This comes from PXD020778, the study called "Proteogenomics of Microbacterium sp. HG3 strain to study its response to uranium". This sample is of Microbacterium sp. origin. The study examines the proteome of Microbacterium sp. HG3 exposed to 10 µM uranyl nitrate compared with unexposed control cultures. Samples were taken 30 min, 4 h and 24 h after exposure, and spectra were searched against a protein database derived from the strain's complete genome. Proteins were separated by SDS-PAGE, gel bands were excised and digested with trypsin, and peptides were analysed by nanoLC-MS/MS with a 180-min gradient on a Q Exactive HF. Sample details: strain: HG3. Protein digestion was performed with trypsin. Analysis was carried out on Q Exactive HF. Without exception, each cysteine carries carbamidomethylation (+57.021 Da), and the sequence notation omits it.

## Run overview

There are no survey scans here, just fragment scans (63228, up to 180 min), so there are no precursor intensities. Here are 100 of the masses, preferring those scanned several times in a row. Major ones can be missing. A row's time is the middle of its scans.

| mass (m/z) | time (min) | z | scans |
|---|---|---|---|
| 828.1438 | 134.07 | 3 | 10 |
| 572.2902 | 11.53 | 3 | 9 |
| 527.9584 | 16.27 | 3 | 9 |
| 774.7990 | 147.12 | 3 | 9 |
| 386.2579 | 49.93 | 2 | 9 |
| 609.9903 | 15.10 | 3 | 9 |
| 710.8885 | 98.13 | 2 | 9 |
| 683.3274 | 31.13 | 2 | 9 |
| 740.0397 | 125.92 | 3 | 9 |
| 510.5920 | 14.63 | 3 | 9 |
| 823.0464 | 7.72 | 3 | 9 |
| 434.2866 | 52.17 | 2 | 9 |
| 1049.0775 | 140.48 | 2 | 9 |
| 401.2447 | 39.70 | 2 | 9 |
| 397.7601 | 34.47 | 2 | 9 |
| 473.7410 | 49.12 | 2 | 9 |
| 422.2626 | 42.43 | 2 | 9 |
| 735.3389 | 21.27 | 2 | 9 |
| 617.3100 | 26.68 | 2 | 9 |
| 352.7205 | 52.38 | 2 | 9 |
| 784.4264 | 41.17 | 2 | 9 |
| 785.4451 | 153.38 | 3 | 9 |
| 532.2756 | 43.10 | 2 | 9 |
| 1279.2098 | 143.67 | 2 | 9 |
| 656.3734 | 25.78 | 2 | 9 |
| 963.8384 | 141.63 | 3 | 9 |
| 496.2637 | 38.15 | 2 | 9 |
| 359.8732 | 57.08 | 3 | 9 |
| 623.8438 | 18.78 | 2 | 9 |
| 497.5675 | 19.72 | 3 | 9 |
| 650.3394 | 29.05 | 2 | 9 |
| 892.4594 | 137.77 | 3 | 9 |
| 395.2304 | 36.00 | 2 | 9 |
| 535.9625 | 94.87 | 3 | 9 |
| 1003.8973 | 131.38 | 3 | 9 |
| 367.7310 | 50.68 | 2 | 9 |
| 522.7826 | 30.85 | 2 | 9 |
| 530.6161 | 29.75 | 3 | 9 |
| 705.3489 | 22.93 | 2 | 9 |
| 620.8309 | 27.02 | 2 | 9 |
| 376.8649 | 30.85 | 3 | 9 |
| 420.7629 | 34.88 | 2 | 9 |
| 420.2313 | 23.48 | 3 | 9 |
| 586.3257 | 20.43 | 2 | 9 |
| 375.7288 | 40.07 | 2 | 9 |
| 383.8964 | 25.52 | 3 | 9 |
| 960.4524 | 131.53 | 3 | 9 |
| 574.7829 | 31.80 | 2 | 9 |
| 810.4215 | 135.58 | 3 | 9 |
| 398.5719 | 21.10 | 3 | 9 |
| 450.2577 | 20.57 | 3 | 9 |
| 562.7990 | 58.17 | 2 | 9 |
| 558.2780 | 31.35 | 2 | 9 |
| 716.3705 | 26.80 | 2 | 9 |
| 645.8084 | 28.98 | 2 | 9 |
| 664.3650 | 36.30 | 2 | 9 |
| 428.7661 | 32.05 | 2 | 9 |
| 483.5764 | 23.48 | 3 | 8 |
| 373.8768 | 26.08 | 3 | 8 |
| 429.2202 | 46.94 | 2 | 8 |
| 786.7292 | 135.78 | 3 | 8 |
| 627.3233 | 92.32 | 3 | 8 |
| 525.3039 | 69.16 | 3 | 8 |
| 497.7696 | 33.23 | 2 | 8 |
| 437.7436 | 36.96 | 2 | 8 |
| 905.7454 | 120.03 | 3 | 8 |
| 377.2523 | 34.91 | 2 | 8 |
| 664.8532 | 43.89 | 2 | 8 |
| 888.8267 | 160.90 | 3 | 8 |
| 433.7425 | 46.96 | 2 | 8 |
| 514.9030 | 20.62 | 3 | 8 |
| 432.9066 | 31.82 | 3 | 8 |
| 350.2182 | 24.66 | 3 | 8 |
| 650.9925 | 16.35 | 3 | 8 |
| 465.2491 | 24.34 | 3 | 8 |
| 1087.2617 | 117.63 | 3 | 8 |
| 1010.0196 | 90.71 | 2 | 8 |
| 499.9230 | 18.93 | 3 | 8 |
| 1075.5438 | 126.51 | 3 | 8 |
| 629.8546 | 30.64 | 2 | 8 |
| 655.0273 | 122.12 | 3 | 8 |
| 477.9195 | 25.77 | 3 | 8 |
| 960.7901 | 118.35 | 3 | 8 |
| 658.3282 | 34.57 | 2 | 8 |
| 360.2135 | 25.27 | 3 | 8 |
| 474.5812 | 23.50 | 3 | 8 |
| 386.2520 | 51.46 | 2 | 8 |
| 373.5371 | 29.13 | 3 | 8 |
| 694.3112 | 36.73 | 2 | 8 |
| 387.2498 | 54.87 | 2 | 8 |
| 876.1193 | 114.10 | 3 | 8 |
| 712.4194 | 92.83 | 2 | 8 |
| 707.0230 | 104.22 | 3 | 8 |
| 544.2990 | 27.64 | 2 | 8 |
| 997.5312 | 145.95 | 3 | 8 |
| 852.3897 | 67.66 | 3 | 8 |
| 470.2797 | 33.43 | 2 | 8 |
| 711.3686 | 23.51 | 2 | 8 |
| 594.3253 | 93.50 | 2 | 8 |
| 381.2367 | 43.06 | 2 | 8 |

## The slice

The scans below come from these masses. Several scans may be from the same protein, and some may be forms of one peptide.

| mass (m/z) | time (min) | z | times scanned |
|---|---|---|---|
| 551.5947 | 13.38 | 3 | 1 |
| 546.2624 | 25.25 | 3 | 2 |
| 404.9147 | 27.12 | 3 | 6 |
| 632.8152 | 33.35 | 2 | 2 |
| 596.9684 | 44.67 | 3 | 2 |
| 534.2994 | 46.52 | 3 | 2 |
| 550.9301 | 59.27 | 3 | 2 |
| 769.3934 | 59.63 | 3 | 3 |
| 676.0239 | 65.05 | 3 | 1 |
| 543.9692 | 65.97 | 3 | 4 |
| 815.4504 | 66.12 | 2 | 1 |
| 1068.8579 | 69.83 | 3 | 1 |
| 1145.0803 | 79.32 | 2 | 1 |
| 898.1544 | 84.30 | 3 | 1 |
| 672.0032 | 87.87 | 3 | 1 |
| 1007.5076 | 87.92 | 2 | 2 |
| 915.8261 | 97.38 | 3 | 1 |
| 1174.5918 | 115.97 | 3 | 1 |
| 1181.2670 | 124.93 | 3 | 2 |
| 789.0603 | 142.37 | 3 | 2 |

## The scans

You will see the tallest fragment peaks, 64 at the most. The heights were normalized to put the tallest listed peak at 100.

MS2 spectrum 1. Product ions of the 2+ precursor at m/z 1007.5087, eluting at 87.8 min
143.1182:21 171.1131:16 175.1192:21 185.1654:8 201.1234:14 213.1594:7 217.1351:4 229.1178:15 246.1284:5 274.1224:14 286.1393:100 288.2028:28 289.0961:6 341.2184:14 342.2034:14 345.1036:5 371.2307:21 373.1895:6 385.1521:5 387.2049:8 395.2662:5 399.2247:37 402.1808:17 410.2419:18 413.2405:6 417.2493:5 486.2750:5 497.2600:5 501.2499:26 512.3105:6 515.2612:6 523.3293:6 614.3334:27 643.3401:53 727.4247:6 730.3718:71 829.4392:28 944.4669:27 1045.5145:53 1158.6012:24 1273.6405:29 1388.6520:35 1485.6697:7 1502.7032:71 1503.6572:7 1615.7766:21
Leading candidate: AVDLLNDDLTDVSPEEIR
Chance of being right: 90%
Source protein: Protein GrpE (grpE_1, A0A4Y4B639, Microbacterium maritypicum)
Peaks accounted for: 143.12 -> a2, 171.11 -> b2, 175.12 -> y1, 201.12 -> int. DL-CO, 229.12 -> int. DL, 286.14 -> b3, 288.20 -> y2, 341.22 -> int. LLN, 342.20 -> int. DLL, 345.10 -> int. NDD, 371.23 -> a4, 399.22 -> b4, 417.25 -> y3, 512.31 -> b5, 643.34 -> y5, 730.37 -> y6, 829.44 -> y7, 944.47 -> y8, 1045.51 -> y9, 1158.60 -> y10, 1273.64 -> y11, 1388.65 -> y12, 1485.67 -> y13-NH3, 1502.70 -> y13, 1615.78 -> y14

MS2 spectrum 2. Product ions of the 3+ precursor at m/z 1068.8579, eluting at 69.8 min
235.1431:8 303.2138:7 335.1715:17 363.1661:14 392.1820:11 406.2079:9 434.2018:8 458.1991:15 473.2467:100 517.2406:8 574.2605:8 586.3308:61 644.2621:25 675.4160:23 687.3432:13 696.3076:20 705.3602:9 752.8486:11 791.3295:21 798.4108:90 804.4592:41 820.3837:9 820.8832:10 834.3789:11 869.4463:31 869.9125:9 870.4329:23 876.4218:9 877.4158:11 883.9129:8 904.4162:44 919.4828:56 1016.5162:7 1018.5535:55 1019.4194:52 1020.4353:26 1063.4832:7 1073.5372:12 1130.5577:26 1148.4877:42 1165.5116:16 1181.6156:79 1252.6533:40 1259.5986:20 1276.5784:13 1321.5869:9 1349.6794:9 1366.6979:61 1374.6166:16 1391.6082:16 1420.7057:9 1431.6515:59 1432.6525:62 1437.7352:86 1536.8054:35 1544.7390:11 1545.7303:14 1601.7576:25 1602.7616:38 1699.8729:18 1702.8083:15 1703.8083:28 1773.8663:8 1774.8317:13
Leading candidate: no confident match
Several fragments fit a peptide of similar m/z: AAGYATGLGDEGGFAPDLPSNR, 2+, precursor 1068.50. Ions: 363.17 -> b4, 434.20 -> b5, 473.25 -> y4, 586.33 -> y5, 705.36 -> b8, 798.41 -> y7, 869.45 -> y8, 1016.52 -> y9, 1073.54 -> y10, 1130.56 -> y11, 1259.60 -> y12, 1431.65 -> y14, 1544.74 -> y15, 1601.76 -> y16, 1702.81 -> y17

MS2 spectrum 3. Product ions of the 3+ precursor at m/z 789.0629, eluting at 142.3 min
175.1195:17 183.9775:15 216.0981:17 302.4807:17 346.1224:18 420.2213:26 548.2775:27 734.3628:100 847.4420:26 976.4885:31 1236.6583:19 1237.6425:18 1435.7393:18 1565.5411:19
Leading candidate: SQSEEVLQEVFLEIWQSASR
Chance of being right: 90%
Peaks accounted for: 175.12 -> y1, 216.10 -> b2, 346.12 -> int. SEE, 420.22 -> y4, 548.28 -> y5, 734.36 -> y6, 847.44 -> y7, 976.49 -> y8, 1236.66 -> y10

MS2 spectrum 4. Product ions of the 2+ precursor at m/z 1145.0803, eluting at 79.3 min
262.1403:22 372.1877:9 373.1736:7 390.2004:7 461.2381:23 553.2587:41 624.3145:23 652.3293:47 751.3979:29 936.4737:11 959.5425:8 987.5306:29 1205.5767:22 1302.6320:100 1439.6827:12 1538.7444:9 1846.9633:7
Leading candidate: (pyro)-QLVDGGVVVHPGPDALQYAQDK
Chance of being right: 90%
Peaks accounted for: 262.14 -> y2, 372.19 -> y3-H2O, 373.17 -> y3-NH3, 390.20 -> y3, 461.24 -> y4, 553.26 -> b6, 652.33 -> b7, 751.40 -> b8, 936.47 -> y8, 987.53 -> b10, 1205.58 -> y11, 1302.63 -> y12, 1439.68 -> y13, 1538.74 -> y14

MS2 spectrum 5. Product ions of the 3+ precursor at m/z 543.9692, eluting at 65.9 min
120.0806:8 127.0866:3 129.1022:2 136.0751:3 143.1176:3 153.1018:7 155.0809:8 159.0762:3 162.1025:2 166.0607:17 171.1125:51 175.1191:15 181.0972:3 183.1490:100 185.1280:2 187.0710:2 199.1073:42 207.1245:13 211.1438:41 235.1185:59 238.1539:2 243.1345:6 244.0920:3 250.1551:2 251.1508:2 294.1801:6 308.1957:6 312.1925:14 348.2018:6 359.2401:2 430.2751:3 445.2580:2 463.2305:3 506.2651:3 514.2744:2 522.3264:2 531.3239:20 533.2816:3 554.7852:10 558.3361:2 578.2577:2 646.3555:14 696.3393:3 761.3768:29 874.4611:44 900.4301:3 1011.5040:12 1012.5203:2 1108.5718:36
Leading candidate: TPLPIPHLDDTAAIR
Chance of being right: 99%
Peaks accounted for: 171.11 -> a2, 175.12 -> y1, 181.10 -> b2-H2O, 183.15 -> int. PL-CO, 185.13 -> int. AI, 199.11 -> b2, 207.12 -> int. PH-CO, 211.14 -> int. PL, 235.12 -> int. PH, 251.15 -> int. HL, 294.18 -> b3-H2O, 308.20 -> int. PLP, 312.19 -> b3, 348.20 -> int. IPH, 359.24 -> y3, 430.28 -> y4, 445.26 -> int. PIPH, 463.23 -> int. PHLD, 506.27 -> y9^2, 522.33 -> b5, 531.32 -> y5, 554.79 -> y10^2, 558.34 -> int. PIPHL, 578.26 -> int. PHLDD, 646.36 -> y6, 761.38 -> y7, 874.46 -> y8, 1011.50 -> y9, 1108.57 -> y10

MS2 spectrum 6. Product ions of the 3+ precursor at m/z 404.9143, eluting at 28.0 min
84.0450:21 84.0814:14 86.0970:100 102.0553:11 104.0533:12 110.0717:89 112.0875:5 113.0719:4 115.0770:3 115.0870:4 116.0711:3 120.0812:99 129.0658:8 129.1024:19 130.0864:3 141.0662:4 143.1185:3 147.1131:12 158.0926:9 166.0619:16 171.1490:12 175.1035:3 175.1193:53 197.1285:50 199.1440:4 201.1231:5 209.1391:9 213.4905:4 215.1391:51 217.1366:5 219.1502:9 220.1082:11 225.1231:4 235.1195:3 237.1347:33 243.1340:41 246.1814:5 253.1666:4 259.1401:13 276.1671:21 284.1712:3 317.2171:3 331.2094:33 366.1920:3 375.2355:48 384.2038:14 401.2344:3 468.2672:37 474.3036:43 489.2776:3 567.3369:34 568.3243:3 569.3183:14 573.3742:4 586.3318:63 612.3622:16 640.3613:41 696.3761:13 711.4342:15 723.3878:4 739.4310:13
Leading candidate: MLRPAAVVVTR
Chance of being right: 99%
Source protein: Protein GrpE (grpE_1, A0A4Y4B639, Microbacterium maritypicum)
Peaks accounted for: 86.10 -> immonium L/I, 104.05 -> immonium M, 112.09 -> immonium R-NH3, 158.09 -> y1-NH3, 175.12 -> y1, 201.12 -> b3^2, 217.14 -> a2, 259.14 -> y2-NH3, 276.17 -> y2, 375.24 -> y3, 384.20 -> b3-NH3, 401.23 -> b3, 474.30 -> y4, 569.32 -> b5, 573.37 -> y5, 612.36 -> a6, 640.36 -> b6, 711.43 -> a7, 739.43 -> b7

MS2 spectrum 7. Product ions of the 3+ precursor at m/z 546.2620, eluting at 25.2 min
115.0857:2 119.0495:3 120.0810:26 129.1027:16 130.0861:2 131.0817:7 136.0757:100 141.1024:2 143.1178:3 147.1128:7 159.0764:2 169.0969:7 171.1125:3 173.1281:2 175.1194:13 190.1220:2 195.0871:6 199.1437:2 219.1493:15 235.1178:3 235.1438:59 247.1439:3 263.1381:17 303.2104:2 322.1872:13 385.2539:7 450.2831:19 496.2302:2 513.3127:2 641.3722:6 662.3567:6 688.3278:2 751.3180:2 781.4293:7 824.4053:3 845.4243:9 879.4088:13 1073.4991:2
Leading candidate: YVVAMGHGCPDFRK
Chance of being right: 99%
Peaks accounted for: 120.08 -> immonium F, 129.10 -> y1-H2O, 130.09 -> y1-NH3, 136.08 -> immonium Y, 143.12 -> int. VA-CO, 147.11 -> y1, 171.11 -> int. VA, 195.09 -> int. GH, 199.14 -> int. VV, 235.14 -> a2, 263.14 -> b2, 303.21 -> y2, 450.28 -> y3, 662.36 -> y5, 879.41 -> y7, 1073.50 -> y9

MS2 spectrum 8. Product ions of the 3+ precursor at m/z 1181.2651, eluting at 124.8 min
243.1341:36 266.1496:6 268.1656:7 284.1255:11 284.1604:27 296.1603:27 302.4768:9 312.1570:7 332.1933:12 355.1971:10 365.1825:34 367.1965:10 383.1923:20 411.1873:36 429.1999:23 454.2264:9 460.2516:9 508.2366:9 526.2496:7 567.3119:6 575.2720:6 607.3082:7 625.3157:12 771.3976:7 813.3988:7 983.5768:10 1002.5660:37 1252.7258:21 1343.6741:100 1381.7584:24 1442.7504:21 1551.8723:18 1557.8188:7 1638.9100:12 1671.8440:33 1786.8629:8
Leading candidate: EIADPVSTSIADALTSALDTQVPEDMRGVVQGAGK
Chance of being right: 90%
Peaks accounted for: 243.13 -> b2, 266.15 -> int. PVS-H2O, 284.13 -> int. ADP, 284.16 -> int. PVS, 296.16 -> b3-H2O, 312.16 -> int. DPV, 332.19 -> y4, 383.19 -> int. ADPV, 411.19 -> b4-H2O, 429.20 -> b4, 454.23 -> int. QVPE, 460.25 -> y5, 508.24 -> b5-H2O, 526.25 -> b5, 607.31 -> b6-H2O, 625.32 -> b6, 813.40 -> b8, 1002.57 -> y10, 1343.67 -> y13, 1442.75 -> y14, 1671.84 -> y16, 1786.86 -> y17

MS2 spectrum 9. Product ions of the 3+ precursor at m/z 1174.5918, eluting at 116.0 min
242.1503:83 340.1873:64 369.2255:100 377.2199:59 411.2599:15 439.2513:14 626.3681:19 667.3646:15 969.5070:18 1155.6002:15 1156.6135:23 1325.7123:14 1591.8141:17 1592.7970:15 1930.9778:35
Leading candidate: ALGYPEIVIDGAEFDPQ(deam)LHEAVSVVEDASVPPR isolated at M+1
Chance of being right: 60%
Alternatives: ALGYPEIVIDGAEFDPQLHEAVSVVEDASVPPR isolated at M+2 (confidence 30%)
The extra dalton could be deamidation or an isotope peak.
Source protein: Protein GrpE (grpE_1, A0A4Y4B639, Microbacterium maritypicum)
Peaks accounted for under the best match: 242.15 -> b3, 340.19 -> int. PEI, 369.23 -> y3, 626.37 -> y6, 667.36 -> int. PEIVID, 969.51 -> y9, 1155.60 -> y11, 1156.61 -> y11 iso1, 1325.71 -> y13, 1591.81 -> y15, 1930.98 -> y18

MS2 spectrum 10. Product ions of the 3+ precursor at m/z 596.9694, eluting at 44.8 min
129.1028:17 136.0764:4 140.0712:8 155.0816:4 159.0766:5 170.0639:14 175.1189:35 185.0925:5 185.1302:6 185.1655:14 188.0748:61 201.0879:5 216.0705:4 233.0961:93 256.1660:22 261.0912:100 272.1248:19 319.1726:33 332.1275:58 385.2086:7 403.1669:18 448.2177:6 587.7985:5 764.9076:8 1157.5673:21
Leading candidate: MEAALVGEDGRLVEGSR
Chance of being right: 90%
Peaks accounted for: 175.12 -> y1, 185.13 -> int. AL, 201.09 -> int. EA, 233.10 -> a2, 256.17 -> int. AAL, 261.09 -> b2, 272.12 -> int. EAA, 319.17 -> y3, 332.13 -> b3, 385.21 -> int. EAAL, 403.17 -> b4, 448.22 -> y4, 587.80 -> y11^2, 764.91 -> y15^2, 1157.57 -> y11-NH3

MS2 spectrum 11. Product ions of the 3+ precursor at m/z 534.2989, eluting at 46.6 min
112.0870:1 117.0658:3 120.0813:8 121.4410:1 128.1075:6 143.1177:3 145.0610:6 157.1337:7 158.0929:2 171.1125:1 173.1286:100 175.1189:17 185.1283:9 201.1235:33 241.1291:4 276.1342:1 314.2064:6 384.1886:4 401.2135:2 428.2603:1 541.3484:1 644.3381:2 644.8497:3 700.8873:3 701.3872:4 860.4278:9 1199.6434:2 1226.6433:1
Leading candidate: SILAVTRPGFGTPER
Chance of being right: 90%
Source protein: Protein GrpE (grpE_1, A0A4Y4B639, Microbacterium maritypicum)
Peaks accounted for: 112.09 -> immonium R-NH3, 120.08 -> immonium F, 143.12 -> int. AV-CO, 157.13 -> int. LA-CO, 158.09 -> y1-NH3, 171.11 -> int. AV, 173.13 -> a2, 175.12 -> y1, 185.13 -> int. LA, 201.12 -> b2, 314.21 -> b3, 384.19 -> y3-NH3, 401.21 -> y3, 428.26 -> int. AVTR, 644.34 -> y12^2, 700.89 -> y13^2, 701.39 -> y13^2 iso1, 860.43 -> y8

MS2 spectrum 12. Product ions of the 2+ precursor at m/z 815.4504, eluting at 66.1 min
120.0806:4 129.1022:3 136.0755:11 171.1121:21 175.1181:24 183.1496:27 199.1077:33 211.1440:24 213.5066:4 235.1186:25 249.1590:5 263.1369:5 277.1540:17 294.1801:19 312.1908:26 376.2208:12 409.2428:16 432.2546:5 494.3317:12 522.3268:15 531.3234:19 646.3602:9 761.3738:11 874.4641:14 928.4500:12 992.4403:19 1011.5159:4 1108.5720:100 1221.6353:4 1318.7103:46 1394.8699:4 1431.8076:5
The same neutral mass as scan 5, in a different charge state and at about the same time. Shared peaks include that scan's b5, y1, y5, y6, y7, y8, y9 and y10.
Leading candidate: TPLPIPHLDDTAAIR
Chance of being right: 99%
Peaks accounted for: 171.11 -> a2, 175.12 -> y1, 183.15 -> int. PL-CO, 199.11 -> b2, 211.14 -> int. PL, 235.12 -> int. PH, 294.18 -> b3-H2O, 312.19 -> b3, 409.24 -> b4, 494.33 -> a5, 522.33 -> b5, 531.32 -> y5, 646.36 -> y6, 761.37 -> y7, 874.46 -> y8, 1011.52 -> y9, 1108.57 -> y10, 1221.64 -> y11, 1318.71 -> y12, 1431.81 -> y13

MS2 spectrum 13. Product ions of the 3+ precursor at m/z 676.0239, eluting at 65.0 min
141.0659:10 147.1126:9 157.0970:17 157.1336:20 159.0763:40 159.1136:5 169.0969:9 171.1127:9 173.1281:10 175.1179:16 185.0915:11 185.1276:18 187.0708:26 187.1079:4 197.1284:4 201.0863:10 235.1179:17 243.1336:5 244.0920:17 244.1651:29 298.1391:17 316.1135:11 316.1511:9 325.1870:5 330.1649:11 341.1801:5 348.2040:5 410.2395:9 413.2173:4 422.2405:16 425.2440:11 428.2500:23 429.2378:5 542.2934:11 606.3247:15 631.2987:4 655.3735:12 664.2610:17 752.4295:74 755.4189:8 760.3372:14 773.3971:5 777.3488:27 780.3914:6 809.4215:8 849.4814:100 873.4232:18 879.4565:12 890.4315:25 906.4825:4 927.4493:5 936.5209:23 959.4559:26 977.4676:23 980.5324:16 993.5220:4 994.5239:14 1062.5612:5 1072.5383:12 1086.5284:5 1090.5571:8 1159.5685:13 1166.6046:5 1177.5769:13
Leading candidate: DAENPHILSLSPPLNPSPK
Chance of being right: 99%
Peaks accounted for: 147.11 -> y1, 157.10 -> y3-H2O^2, 159.08 -> a2, 185.09 -> int. SP, 187.07 -> b2, 201.09 -> int. AE, 235.12 -> int. PH, 244.09 -> int. EN, 244.17 -> y2, 316.11 -> b3, 325.19 -> int. PLN, 348.20 -> int. PHI, 410.24 -> y4-H2O, 422.24 -> int. PPLN, 425.24 -> y8^2, 428.25 -> y4, 542.29 -> y5, 606.32 -> int. PPLNPS, 655.37 -> y6, 664.26 -> b6, 752.43 -> y7, 777.35 -> b7, 849.48 -> y8, 890.43 -> b8, 936.52 -> y9, 959.46 -> b9-H2O, 977.47 -> b9, 1062.56 -> a10, 1072.54 -> b10-H2O, 1090.56 -> b10, 1159.57 -> b11-H2O, 1177.58 -> b11

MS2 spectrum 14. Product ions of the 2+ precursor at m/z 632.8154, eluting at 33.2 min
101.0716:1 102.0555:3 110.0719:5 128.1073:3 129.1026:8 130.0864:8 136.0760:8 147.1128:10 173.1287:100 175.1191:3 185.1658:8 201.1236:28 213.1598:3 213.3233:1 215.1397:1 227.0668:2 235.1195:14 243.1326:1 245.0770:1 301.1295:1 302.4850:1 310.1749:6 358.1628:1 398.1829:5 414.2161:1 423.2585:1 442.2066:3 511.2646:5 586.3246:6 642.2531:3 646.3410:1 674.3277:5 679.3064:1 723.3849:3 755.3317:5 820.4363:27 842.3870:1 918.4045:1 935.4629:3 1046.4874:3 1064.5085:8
Leading candidate: SLEDPHYLYK
Chance of being right: 99%
Peaks accounted for: 102.06 -> immonium E, 110.07 -> immonium H, 129.10 -> y1-H2O, 130.09 -> y1-NH3, 136.08 -> immonium Y, 147.11 -> y1, 173.13 -> a2, 201.12 -> b2, 215.14 -> int. LE-CO, 227.07 -> int. ED-H2O, 235.12 -> int. PH, 243.13 -> int. LE, 245.08 -> int. ED, 301.13 -> int. HY, 310.17 -> y2, 358.16 -> int. LED, 398.18 -> int. PHY, 414.22 -> int. HYL, 423.26 -> y3, 511.26 -> int. PHYL, 586.32 -> y4, 674.33 -> int. PHYLY, 679.31 -> b6, 723.38 -> y5, 820.44 -> y6, 935.46 -> y7, 1046.49 -> y8-H2O, 1064.51 -> y8

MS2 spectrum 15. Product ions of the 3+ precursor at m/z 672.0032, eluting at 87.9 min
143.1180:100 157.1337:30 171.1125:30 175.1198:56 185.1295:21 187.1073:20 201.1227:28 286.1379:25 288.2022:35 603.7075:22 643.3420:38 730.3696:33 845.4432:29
The same neutral mass as scan 1, in a different charge state and at about the same time. Recurring here: scan 1's b2, b3, y1, y2, y5 and y6.
Leading candidate: AVDLLNDDLTDVSPEEIR
Chance of being right: 90%
Source protein: Protein GrpE (grpE_1, A0A4Y4B639, Microbacterium maritypicum)
Peaks accounted for: 143.12 -> a2, 171.11 -> b2, 175.12 -> y1, 187.11 -> int. VS, 286.14 -> b3, 288.20 -> y2, 643.34 -> y5, 730.37 -> y6

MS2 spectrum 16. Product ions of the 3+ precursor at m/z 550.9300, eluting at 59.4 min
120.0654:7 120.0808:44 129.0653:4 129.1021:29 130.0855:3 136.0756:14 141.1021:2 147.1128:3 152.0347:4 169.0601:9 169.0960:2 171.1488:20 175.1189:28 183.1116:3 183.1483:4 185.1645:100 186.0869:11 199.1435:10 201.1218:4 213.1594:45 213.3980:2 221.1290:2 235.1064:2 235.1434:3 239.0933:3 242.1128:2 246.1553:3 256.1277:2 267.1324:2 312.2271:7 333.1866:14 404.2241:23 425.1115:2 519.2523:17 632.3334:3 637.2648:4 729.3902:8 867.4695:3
Leading candidate: no reliable match

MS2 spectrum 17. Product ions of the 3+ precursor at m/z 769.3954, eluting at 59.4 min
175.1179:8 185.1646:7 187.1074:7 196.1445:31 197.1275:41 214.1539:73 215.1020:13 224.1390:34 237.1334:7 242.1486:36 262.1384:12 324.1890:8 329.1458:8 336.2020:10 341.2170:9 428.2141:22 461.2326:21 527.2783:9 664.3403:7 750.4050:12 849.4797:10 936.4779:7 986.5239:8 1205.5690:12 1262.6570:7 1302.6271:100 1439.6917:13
Relative to scan 4, this peptide measures about 17.02 Da heavier. The peaks in common include that scan's y2, y4, y8, y11, y12 and y13.
Leading candidate: QLVDGGVVVHPGPDALQYAQDK
Chance of being right: 90%
Peaks accounted for: 187.11 -> int. VD-CO, 214.15 -> a2, 215.10 -> int. VD, 224.14 -> b2-H2O, 237.13 -> int. VH, 242.15 -> b2, 262.14 -> y2, 324.19 -> b3-NH3, 329.15 -> int. VDGG, 336.20 -> int. VVH, 341.22 -> b3, 428.21 -> int. DALQ, 461.23 -> y4, 750.41 -> b8-H2O, 849.48 -> b9-H2O, 936.48 -> y8, 1205.57 -> y11, 1302.63 -> y12, 1439.69 -> y13

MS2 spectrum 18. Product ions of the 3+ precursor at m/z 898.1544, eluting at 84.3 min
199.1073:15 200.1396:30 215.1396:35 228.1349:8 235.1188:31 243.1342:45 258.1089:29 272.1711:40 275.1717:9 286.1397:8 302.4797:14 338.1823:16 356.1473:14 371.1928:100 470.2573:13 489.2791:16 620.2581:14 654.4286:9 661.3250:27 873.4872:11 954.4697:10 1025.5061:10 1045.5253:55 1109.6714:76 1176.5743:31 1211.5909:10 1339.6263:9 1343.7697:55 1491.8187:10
Leading candidate: IEQVYGQAVDVFPHPTTGVPLVVAR
Chance of being right: 90%
Peaks accounted for: 200.14 -> int. QV-CO, 215.14 -> a2, 228.13 -> int. QV, 235.12 -> int. PH, 243.13 -> b2, 258.11 -> int. EQ, 286.14 -> int. AVD, 371.19 -> b3, 470.26 -> b4, 654.43 -> y6, 1109.67 -> y11, 1343.77 -> y13
Another precursor seems to contribute: TPEEYMGDVIGDLNSR, 2+, precursor 898.41. Ions: 199.11 -> b2, 489.28 -> y4, 620.26 -> b5, 661.33 -> y6, 1045.53 -> y10, 1176.57 -> y11, 1339.63 -> y12

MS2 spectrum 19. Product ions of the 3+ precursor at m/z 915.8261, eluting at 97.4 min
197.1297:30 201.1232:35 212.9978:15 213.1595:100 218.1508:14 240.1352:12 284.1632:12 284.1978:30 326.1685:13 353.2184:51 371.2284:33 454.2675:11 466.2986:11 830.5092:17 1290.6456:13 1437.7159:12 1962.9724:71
Leading candidate: IVASITVVPVEEAFTDEDIRTLEAK
Chance of being right: 90%
Peaks accounted for: 197.13 -> int. VP, 201.12 -> y2-NH3, 213.16 -> b2, 218.15 -> y2, 284.20 -> b3, 326.17 -> int. PVE, 353.22 -> b4-H2O, 371.23 -> b4, 466.30 -> b5-H2O, 830.51 -> y7, 1290.65 -> y11, 1437.72 -> y12, 1962.97 -> y17

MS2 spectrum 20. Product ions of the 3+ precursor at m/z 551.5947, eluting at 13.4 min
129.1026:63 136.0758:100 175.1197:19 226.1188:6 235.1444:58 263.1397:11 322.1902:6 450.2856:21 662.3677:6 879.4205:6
Against scan 7, this peptide measures about 16.00 Da heavier. The peaks in common include that scan's b2, y3, y5 and y7.
Leading candidate: YVVAM(ox)GHGCPDFRK
Chance of being right: 90%
Peaks accounted for: 129.10 -> y1-H2O, 136.08 -> immonium Y, 235.14 -> a2, 263.14 -> b2, 450.29 -> y3, 662.37 -> y5, 879.42 -> y7

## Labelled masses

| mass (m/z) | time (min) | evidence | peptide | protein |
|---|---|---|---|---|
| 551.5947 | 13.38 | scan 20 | YVVAM(ox)GHGCPDFRK | - |
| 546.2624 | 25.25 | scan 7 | YVVAMGHGCPDFRK | - |
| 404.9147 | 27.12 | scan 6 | MLRPAAVVVTR | Protein GrpE (A0A4Y4B639) |
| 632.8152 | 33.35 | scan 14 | SLEDPHYLYK | - |
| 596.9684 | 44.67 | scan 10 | MEAALVGEDGRLVEGSR | - |
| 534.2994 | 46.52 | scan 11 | SILAVTRPGFGTPER | Protein GrpE (A0A4Y4B639) |
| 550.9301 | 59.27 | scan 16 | unlabelled | - |
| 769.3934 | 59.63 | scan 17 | QLVDGGVVVHPGPDALQYAQDK | - |
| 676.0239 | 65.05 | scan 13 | DAENPHILSLSPPLNPSPK | - |
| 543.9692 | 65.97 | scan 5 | TPLPIPHLDDTAAIR | - |
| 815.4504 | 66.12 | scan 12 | TPLPIPHLDDTAAIR | - |
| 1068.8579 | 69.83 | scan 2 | unlabelled | - |
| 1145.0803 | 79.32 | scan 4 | (pyro)-QLVDGGVVVHPGPDALQYAQDK | - |
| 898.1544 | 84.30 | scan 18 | IEQVYGQAVDVFPHPTTGVPLVVAR | - |
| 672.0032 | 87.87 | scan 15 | AVDLLNDDLTDVSPEEIR | Protein GrpE (A0A4Y4B639) |
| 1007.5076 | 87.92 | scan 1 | AVDLLNDDLTDVSPEEIR | Protein GrpE (A0A4Y4B639) |
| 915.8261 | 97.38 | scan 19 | IVASITVVPVEEAFTDEDIRTLEAK | - |
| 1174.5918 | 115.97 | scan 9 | ALGYPEIVIDGAEFDPQ(deam)LHEAVSVVEDASVPPR isolated at M+1 (uncertain) | Protein GrpE (A0A4Y4B639) |
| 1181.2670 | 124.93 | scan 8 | EIADPVSTSIADALTSALDTQVPEDMRGVVQGAGK | - |
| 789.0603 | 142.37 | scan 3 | SQSEEVLQEVFLEIWQSASR | - |

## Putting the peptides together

- Scans 1, 6, 9, 11 and 15: 4 peptides of Protein GrpE (grpE_1, A0A4Y4B639, Microbacterium maritypicum). These scans cover residues 11-28 and 116-174 of its 179 residues.